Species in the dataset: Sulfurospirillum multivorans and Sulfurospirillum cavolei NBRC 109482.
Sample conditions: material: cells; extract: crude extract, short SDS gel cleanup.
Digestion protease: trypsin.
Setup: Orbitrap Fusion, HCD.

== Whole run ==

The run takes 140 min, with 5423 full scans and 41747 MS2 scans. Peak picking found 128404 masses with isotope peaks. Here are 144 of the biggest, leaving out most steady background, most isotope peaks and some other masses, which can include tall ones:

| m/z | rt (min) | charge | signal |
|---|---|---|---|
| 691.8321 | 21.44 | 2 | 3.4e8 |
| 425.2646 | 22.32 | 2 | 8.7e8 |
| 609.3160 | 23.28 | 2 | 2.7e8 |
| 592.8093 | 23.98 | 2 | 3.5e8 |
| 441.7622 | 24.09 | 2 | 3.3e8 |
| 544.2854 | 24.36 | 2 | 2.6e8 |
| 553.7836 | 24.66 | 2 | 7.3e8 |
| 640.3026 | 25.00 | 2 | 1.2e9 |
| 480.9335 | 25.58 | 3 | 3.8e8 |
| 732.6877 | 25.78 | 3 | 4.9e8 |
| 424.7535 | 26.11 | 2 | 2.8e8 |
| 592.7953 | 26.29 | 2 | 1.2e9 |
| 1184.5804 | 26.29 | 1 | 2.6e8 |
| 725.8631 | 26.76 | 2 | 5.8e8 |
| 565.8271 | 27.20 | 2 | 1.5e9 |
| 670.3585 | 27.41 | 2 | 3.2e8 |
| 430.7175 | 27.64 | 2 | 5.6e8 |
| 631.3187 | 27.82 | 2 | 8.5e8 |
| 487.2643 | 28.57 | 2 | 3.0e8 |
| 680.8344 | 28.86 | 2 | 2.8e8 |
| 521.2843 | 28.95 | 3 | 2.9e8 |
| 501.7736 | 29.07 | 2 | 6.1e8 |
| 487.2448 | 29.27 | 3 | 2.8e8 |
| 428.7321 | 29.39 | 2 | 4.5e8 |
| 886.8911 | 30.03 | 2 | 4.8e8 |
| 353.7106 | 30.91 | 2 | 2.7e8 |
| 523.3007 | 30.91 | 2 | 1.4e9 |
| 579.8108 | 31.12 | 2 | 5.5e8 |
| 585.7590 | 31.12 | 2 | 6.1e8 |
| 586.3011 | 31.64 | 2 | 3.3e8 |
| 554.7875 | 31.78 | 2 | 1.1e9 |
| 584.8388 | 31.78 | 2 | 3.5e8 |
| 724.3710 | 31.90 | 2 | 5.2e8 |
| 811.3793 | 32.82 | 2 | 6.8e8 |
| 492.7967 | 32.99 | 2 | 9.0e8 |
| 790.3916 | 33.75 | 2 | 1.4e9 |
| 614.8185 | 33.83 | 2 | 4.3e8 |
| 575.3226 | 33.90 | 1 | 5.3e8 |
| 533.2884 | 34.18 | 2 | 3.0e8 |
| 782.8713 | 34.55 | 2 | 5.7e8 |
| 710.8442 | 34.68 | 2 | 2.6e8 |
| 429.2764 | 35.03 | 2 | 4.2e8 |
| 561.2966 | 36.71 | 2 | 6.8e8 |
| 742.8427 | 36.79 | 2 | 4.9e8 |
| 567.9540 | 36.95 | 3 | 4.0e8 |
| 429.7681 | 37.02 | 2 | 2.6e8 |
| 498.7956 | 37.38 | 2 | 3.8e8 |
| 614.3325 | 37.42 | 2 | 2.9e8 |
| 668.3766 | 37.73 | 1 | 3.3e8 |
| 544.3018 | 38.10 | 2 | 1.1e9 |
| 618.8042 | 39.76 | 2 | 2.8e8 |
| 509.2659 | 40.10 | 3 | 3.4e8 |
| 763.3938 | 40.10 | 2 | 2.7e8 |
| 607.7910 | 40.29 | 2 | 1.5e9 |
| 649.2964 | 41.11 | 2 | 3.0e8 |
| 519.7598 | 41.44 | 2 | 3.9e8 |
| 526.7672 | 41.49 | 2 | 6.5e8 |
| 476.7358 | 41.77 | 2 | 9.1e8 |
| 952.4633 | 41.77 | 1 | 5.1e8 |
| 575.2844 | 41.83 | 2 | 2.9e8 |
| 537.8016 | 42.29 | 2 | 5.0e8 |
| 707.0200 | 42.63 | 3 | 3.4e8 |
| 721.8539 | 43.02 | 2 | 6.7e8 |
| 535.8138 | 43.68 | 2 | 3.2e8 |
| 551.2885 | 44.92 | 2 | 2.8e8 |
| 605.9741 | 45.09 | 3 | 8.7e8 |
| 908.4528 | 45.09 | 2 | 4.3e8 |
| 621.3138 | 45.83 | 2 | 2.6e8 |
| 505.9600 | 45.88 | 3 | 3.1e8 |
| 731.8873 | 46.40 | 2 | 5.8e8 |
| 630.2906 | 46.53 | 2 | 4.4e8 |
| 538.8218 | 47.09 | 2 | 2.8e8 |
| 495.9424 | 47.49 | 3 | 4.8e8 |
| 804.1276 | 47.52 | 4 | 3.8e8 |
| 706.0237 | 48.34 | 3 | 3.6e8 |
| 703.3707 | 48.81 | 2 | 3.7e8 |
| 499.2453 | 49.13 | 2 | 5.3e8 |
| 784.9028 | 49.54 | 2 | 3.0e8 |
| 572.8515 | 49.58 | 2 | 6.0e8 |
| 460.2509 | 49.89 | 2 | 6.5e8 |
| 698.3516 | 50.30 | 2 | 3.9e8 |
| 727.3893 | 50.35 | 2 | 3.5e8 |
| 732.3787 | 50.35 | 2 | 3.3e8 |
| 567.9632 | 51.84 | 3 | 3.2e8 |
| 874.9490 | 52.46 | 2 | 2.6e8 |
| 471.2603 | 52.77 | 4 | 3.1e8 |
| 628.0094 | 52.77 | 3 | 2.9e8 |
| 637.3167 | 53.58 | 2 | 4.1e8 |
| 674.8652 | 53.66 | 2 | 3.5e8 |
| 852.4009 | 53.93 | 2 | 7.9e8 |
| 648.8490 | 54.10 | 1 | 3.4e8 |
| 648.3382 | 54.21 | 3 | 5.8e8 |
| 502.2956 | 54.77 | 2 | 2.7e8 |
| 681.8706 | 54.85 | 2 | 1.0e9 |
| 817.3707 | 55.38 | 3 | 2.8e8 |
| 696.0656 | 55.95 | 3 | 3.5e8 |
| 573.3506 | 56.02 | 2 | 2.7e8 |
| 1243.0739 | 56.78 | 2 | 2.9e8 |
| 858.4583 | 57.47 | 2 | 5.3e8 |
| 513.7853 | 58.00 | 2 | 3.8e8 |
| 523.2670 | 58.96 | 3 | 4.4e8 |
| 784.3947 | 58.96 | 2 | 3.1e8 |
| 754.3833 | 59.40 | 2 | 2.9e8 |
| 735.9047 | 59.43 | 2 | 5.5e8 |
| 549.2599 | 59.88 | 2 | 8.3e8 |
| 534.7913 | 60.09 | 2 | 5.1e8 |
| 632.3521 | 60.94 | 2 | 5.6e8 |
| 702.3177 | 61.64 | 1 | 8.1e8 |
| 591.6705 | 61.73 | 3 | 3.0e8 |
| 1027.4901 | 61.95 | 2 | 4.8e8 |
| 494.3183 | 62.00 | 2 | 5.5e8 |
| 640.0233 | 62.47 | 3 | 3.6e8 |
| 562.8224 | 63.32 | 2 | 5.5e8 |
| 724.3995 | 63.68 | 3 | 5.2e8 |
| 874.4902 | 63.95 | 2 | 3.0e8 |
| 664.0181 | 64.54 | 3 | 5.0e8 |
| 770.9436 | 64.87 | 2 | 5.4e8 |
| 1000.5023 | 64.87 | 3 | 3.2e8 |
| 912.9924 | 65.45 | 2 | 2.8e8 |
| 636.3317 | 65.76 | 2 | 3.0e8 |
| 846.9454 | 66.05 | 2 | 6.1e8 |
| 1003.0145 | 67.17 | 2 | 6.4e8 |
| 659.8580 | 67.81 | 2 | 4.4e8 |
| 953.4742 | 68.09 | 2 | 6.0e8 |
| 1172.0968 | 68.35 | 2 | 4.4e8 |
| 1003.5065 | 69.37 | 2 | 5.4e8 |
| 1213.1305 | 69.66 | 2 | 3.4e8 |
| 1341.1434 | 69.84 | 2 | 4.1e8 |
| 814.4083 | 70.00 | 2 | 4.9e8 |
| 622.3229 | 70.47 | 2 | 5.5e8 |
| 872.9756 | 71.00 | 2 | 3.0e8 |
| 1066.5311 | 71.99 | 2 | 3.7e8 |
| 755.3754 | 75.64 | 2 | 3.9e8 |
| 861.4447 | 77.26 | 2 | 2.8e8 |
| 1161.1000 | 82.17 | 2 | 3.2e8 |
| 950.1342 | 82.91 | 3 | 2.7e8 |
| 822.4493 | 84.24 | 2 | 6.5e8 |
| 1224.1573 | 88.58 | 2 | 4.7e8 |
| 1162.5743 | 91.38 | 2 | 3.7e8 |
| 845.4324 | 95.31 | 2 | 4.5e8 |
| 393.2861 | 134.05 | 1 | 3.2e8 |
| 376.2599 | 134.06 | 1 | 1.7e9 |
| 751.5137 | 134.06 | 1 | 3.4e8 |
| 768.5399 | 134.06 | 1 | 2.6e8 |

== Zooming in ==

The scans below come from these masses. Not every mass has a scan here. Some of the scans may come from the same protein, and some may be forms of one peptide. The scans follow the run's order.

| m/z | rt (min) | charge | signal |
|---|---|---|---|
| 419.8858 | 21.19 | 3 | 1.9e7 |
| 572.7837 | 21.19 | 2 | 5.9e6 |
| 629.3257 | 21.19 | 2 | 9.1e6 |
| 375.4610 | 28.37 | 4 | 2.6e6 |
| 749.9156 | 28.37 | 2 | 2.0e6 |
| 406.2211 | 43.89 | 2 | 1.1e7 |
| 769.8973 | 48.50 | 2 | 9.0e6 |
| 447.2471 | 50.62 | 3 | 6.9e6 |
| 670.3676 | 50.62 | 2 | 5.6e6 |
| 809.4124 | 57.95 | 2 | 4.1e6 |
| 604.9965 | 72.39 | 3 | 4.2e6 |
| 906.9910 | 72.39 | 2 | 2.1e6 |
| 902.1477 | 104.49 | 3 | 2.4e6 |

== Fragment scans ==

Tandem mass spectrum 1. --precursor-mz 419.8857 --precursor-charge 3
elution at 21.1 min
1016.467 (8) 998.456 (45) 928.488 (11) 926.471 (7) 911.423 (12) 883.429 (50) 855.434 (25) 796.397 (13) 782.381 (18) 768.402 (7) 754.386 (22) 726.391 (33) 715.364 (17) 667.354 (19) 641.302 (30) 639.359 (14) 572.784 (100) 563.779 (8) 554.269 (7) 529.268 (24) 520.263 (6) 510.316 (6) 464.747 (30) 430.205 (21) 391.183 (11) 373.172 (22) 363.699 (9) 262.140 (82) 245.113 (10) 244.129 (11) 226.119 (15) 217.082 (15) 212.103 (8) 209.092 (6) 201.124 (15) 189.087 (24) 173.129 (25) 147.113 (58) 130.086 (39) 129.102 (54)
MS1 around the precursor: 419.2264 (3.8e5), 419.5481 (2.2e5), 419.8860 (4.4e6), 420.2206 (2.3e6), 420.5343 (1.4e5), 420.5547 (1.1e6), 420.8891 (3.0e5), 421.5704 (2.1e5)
Peak annotations:
147.113 y1
262.140 y2
391.183 y3
715.364 y6
928.488 y8
464.747 y8++
529.268 y9++
572.784 y10++
201.124 b2
754.386 b7
129.102 y1-H2O
130.086 y1-NH3
244.129 y2-H2O
245.113 y2-NH3
373.172 y3-H2O
520.263 y9-H2O++
563.779 y10-H2O++
173.129 a2
726.391 a7
189.087 internal-SE-CO
212.103 internal-PN
217.082 internal-SE
430.205 internal-SEGR
Proposed sequence: ISEGRPNIEDK
Probability: 0.99

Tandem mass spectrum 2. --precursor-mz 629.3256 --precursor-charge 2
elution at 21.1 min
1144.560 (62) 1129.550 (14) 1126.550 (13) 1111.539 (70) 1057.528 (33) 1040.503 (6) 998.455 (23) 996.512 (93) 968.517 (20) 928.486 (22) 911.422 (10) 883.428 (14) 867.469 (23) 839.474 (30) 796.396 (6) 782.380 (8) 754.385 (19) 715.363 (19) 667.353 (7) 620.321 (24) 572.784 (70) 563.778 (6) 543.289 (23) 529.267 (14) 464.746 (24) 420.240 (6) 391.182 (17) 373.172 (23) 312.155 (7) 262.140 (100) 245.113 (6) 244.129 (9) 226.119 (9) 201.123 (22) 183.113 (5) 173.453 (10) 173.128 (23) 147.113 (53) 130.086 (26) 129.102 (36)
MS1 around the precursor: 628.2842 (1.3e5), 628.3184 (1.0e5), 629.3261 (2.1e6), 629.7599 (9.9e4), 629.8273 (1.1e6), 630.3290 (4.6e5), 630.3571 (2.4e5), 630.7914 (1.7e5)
The same neutral mass as scan 1, at another charge and at about the same time. Shared peaks include scan 1's y1, y2, y3, y6, y8, y8++, y9++ and y10++.
Peak annotations:
147.113 y1
262.140 y2
391.182 y3
715.363 y6
928.486 y8
464.746 y8++
1057.528 y9
529.267 y9++
1144.560 y10
572.784 y10++
201.123 b2
543.289 b5
754.385 b7
867.469 b8
996.512 b9
1111.539 b10
129.102 y1-H2O
130.086 y1-NH3
244.129 y2-H2O
245.113 y2-NH3
373.172 y3-H2O
1040.503 y9-NH3
1126.550 y10-H2O
563.778 y10-H2O++
183.113 b2-H2O
312.155 b3-H2O
173.128 a2
839.474 a8
968.517 a9
620.321 p-H2O++
Proposed sequence: ISEGRPNIEDK
Probability: 0.99

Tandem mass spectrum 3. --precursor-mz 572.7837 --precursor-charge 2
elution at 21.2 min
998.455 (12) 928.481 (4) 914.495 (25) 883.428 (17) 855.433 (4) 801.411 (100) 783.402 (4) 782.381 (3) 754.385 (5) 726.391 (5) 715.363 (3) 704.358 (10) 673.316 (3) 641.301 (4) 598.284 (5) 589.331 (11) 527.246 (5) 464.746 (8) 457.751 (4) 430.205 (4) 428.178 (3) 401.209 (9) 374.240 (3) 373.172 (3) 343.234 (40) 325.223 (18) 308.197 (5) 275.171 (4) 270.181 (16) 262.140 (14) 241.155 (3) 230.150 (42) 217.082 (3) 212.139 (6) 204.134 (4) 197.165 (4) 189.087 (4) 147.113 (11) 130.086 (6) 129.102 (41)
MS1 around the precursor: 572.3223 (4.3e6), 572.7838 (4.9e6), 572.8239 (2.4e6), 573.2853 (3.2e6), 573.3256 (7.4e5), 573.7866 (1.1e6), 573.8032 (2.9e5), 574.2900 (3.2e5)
Against scan 1, this peptide measures about 113.08 Da lighter. The two peak together, so the shorter may have broken off the longer in the ion source. The peaks in common include scan 1's y1, y2, y6, y8 and y8++. Shifted by that mass: that scan's b7 to 641.301 (b6 here).
Peak annotations:
147.113 y1
262.140 y2
715.363 y6
928.481 y8
464.746 y8++
217.082 b2
430.205 b4
641.301 b6
754.385 b7
883.428 b8
998.455 b9
129.102 y1-H2O
130.086 y1-NH3
373.172 y3-H2O
189.087 a2
726.391 a7
855.433 a8
Proposed sequence: SEGRPNIEDK
Probability: 0.99

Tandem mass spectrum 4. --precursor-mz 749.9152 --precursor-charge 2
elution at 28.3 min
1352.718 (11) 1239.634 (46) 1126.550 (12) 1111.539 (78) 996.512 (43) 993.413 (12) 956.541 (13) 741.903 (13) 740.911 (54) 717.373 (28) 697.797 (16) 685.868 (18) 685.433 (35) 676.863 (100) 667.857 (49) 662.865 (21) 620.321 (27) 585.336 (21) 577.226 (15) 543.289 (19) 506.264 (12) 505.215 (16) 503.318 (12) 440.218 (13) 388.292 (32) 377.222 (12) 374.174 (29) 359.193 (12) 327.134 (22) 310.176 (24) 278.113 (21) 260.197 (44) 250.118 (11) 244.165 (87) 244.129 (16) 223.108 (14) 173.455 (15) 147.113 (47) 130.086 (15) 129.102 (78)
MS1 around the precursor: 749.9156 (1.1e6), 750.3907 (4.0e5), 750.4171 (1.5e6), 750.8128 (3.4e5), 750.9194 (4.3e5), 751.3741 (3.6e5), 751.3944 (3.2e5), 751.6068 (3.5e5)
Relative to scan 2, the neutral mass is about 241.18 Da heavier. Recurring here: scan 2's b5, b9, b10 and y1. Moved by the same mass, divided by the ion's charge: that scan's y2 to 503.318 (y4 here), y6 to 956.541 (y8 here), y8++ to 585.336 (y10++ here).
Peak annotations:
147.113 y1
260.197 y2
388.292 y3
503.318 y4
956.541 y8
585.336 y10++
543.289 b5
996.512 b9
1111.539 b10
1239.634 b11
620.321 b11++
1352.718 b12
676.863 b12++
129.102 y1-H2O
130.086 y1-NH3
667.857 b12-H2O++
740.911 p-H2O++
244.129 internal-DK
Proposed sequence: ISEGRPNIEDKLK
Probability: 0.99

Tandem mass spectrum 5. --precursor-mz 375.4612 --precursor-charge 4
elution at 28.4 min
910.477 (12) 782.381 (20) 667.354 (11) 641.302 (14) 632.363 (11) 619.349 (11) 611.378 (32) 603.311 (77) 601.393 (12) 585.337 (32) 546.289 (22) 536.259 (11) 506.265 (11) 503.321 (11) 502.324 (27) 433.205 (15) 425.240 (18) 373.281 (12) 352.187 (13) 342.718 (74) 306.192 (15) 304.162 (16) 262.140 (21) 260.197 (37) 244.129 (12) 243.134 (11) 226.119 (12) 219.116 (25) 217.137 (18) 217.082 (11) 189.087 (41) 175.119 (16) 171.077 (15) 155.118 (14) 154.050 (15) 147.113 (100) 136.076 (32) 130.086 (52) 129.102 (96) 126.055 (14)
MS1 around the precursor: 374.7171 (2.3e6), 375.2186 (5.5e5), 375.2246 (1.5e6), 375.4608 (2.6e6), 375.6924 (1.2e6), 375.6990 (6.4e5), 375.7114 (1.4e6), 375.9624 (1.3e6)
Same neutral mass as scan 4, in a different charge state and at about the same time. Recurring here: scan 4's y1, y2, y4 and y10++.
Peak annotations:
147.113 y1
260.197 y2
503.321 y4
632.363 y5
585.337 y10++
129.102 y1-H2O
130.086 y1-NH3
Proposed sequence: ISEGRPNIEDKLK
Probability: 0.90

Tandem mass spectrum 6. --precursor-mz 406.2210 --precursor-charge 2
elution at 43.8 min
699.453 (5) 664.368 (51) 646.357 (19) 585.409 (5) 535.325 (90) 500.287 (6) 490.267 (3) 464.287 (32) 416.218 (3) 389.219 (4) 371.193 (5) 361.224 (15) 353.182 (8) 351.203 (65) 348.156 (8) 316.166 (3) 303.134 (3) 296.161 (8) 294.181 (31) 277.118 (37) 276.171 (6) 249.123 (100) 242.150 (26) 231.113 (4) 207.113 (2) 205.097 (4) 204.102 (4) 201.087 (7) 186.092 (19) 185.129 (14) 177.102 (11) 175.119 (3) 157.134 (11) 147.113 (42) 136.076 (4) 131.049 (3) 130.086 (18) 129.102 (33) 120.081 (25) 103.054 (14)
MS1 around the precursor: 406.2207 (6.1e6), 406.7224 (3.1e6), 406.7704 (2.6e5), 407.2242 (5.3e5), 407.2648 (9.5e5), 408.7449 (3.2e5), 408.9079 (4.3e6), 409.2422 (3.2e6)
Peak annotations:
147.113 y1
294.181 y2
351.203 y3
464.287 y4
535.325 y5
664.368 y6
277.118 b2
348.156 b3
129.102 y1-H2O
130.086 y1-NH3
276.171 y2-H2O
646.357 y6-H2O
249.123 a2
157.134 internal-AL-CO
177.102 internal-GF-CO
185.129 internal-AL
201.087 internal-EA
205.097 internal-GF
242.150 internal-ALG
371.193 internal-EALG
389.219 internal-ALGF
120.081 imm F
Proposed sequence: FEALGFK
Probability: 0.99

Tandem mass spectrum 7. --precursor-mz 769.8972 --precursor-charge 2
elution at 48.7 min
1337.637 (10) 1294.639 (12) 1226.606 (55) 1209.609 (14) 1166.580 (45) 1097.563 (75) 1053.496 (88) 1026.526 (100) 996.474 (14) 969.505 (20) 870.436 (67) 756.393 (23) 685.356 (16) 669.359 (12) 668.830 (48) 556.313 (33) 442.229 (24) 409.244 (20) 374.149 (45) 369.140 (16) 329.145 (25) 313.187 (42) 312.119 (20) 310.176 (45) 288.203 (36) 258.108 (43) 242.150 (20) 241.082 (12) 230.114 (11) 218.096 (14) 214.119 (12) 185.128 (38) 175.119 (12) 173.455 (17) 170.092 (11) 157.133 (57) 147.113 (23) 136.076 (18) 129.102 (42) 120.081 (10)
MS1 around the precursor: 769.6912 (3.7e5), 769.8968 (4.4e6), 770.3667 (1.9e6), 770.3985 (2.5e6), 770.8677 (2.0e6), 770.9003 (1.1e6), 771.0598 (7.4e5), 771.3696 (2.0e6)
Peak annotations:
147.113 y1
310.176 y2
409.244 y3
556.313 y4
685.356 y5
756.393 y6
870.436 y7
969.505 y8
1026.526 y9
1097.563 y10
1226.606 y11
185.128 b2
313.187 b3
442.229 b4
669.359 b7
129.102 y1-H2O
1337.637 y12-NH3
668.830 y12-H2O++
157.133 a2
214.119 internal-VN
230.114 internal-QE-CO
242.150 internal-LQ
258.108 internal-QE
329.145 internal-QEA
120.081 imm F
136.076 imm Y
Proposed sequence: ALQEAGVNAEFVYK
Probability: 0.99
Probably co-isolated: NMQIGSNSFTGDIR, 2+, precursor 770.37. Ions: y1 175.119, y2 288.203, b3 374.149, y9 996.474, y10 1053.496, y11 1166.580, y12 1294.639

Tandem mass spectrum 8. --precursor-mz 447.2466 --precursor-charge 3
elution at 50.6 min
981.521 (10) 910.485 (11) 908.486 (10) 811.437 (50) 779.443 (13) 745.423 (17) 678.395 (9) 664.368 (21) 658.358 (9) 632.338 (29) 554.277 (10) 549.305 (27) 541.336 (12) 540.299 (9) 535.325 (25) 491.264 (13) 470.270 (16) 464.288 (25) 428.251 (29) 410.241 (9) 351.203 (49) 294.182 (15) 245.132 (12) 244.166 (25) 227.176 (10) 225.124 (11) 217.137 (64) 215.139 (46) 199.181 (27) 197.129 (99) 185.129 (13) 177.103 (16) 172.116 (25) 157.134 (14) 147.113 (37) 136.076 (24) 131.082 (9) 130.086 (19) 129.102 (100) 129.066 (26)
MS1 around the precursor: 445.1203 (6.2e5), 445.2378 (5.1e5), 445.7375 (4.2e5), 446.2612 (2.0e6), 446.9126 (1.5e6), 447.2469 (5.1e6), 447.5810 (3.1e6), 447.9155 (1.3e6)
Compared with scan 6, the neutral mass is about 528.29 Da heavier. Recurring here: scan 6's y1, y2, y3, y4, y5 and y6.
Peak annotations:
147.113 y1
294.182 y2
351.203 y3
464.288 y4
535.325 y5
664.368 y6
811.437 y7
470.270 y8++
549.305 y10++
129.102 y1-H2O
130.086 y1-NH3
540.299 y10-H2O++
225.124 b2-H2O
658.358 b6-H2O
215.139 a2
Proposed sequence: EIGTKFEALGFK
Probability: 0.99
Probably co-isolated: MLLAMTHLPSPK, 3+, precursor 446.91. Ions: y2 244.166, b2 245.132, y4 428.251, y5 541.336, y6 678.395, y7 779.443, y8 910.485, y9 981.521

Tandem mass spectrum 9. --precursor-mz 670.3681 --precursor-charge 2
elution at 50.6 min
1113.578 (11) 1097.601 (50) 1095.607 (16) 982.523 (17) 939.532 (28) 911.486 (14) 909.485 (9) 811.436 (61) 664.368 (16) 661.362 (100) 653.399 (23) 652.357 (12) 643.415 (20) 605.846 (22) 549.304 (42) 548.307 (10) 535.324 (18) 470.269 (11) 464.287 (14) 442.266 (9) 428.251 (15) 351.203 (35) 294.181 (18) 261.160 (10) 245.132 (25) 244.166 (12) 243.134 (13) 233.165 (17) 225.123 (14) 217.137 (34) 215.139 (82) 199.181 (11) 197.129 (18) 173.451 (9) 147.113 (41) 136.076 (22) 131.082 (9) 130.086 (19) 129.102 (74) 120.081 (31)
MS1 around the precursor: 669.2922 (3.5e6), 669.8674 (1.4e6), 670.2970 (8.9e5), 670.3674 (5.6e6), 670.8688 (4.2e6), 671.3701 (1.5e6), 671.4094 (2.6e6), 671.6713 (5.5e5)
The same neutral mass as scan 8, at another charge and at about the same time. Shared peaks include scan 8's y2, y3, y4, y5, y6, y7, y8++ and y10++.
Peak annotations:
147.113 y1
294.181 y2
351.203 y3
464.287 y4
535.324 y5
664.368 y6
811.436 y7
939.532 y8
470.269 y8++
1097.601 y10
549.304 y10++
605.846 y11++
243.134 b2
129.102 y1-H2O
130.086 y1-NH3
225.123 b2-H2O
215.139 a2
661.362 p-H2O++
120.081 imm F
Proposed sequence: EIGTKFEALGFK
Probability: 0.99

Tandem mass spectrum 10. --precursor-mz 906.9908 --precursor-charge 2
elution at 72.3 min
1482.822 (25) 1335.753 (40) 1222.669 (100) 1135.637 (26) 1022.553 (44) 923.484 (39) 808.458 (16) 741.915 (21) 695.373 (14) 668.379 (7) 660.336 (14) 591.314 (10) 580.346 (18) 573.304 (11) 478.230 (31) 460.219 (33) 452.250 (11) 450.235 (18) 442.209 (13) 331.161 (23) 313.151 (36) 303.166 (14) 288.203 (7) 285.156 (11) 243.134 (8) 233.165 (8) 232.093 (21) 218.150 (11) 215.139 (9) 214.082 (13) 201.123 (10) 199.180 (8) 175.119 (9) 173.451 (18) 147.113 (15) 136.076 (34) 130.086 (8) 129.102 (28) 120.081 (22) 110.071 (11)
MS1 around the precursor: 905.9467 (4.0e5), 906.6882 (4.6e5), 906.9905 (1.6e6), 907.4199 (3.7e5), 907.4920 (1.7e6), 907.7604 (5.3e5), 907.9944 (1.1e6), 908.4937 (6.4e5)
Peak annotations:
147.113 y1
218.150 y2
452.250 y4
580.346 y5
695.373 y6
808.458 y7
923.484 y8
1022.553 y9
1135.637 y10
1222.669 y11
1335.753 y12
668.379 y12++
1482.822 y13
741.915 y13++
232.093 b3
331.161 b4
478.230 b5
591.314 b6
129.102 y1-H2O
130.086 y1-NH3
201.123 y2-NH3
214.082 b3-H2O
313.151 b4-H2O
460.219 b5-H2O
573.304 b6-H2O
660.336 b7-H2O
303.166 a4
450.235 a5
120.081 imm F
Proposed sequence: SGSVFISLVDIDKSFAK
Probability: 0.99

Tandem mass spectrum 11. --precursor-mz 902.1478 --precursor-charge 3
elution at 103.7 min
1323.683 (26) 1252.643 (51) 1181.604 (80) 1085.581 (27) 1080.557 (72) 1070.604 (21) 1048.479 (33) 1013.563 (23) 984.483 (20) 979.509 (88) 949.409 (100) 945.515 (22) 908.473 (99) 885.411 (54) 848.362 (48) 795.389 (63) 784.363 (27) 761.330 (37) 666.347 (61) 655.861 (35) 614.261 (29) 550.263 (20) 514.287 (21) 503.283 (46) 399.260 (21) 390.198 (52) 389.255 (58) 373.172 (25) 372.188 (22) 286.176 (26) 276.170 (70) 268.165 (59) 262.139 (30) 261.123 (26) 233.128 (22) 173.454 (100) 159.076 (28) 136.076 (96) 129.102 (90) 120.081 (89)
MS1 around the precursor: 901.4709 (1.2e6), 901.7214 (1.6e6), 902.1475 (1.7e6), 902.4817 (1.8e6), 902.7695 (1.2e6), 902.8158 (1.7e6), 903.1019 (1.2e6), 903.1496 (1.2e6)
Peak annotations:
262.139 y2
390.198 y3
503.283 y4
666.347 y5
795.389 y6
908.473 y7
979.509 y8
1080.557 y9
1181.604 y10
1252.643 y11
1323.683 y12
276.170 b2
389.255 b3
655.861 b12++
129.102 y1-H2O
372.188 y3-H2O
373.172 y3-NH3
233.128 internal-PY-CO
261.123 internal-PY
120.081 imm F
136.076 imm Y
Proposed sequence: FKIPYFTTVAAAAAATTAIEYIQDK
Probability: 0.99
Probably co-isolated: ATIIDPLNSPLMDEFVTSFYEM[Oxidation]R, 3+, precursor 902.43. Ions: b3 286.176, b4 399.260, b5 514.287, y4 614.261, y5 761.330, y6 848.362, y7 949.409, y8 1048.479

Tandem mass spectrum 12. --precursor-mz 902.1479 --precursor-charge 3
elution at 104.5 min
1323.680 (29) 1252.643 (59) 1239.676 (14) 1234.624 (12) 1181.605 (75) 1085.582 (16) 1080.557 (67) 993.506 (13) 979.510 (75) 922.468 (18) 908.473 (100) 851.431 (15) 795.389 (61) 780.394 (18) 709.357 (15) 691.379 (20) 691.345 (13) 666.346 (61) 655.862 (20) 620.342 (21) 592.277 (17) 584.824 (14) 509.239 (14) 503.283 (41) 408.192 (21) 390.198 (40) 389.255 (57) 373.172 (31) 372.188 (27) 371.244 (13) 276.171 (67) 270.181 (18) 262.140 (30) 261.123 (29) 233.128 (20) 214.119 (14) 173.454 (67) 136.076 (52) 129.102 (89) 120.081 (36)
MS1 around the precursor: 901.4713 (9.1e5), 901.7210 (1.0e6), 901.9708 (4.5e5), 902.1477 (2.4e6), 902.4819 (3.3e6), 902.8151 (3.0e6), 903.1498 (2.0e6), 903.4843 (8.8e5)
Same precursor as scan 11. Recurring here: that scan's y5, y6, y7, y8, y9, y10, y11 and y12.
Peak annotations:
262.140 y2
390.198 y3
503.283 y4
666.346 y5
795.389 y6
908.473 y7
979.510 y8
1080.557 y9
1181.605 y10
1252.643 y11
1323.680 y12
276.171 b2
389.255 b3
584.824 b10++
1239.676 b11
620.342 b11++
655.862 b12++
691.379 b13++
129.102 y1-H2O
372.188 y3-H2O
373.172 y3-NH3
1234.624 y11-H2O
371.244 b3-H2O
214.119 internal-AAA
233.128 internal-PY-CO
261.123 internal-PY
408.192 internal-PYF
509.239 internal-PYFT
709.357 internal-PYFTTV
120.081 imm F
136.076 imm Y
Proposed sequence: FKIPYFTTVAAAAAATTAIEYIQDK
Probability: 0.99

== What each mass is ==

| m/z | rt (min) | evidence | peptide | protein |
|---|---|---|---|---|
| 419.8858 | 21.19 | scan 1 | ISEGRPNIEDK | carB |
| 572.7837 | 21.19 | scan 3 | SEGRPNIEDK | carB |
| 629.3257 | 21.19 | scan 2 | ISEGRPNIEDK | carB |
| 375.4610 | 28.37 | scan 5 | ISEGRPNIEDKLK | carB |
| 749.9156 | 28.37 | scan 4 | ISEGRPNIEDKLK | carB |
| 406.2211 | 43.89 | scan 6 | FEALGFK | carB |
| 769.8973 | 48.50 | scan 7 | ALQEAGVNAEFVYK | carB |
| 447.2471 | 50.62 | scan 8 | EIGTKFEALGFK | carB |
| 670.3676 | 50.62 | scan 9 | EIGTKFEALGFK | carB |
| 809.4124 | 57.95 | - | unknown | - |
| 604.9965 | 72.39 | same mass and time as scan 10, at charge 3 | SGSVFISLVDIDKSFAK | carB |
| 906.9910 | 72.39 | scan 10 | SGSVFISLVDIDKSFAK | carB |
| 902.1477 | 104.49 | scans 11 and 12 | FKIPYFTTVAAAAAATTAIEYIQDK | carB |

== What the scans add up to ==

- Scans 1, 2, 3, 4, 5, 6, 7, 8, 9, 10, 11 and 12: 8 peptides of Carbamoyl phosphate synthase large chain (carB, A0AA86E1A4). These scans cover residues 954-982, 992-1018 and 1048-1072 of its 1085 residues.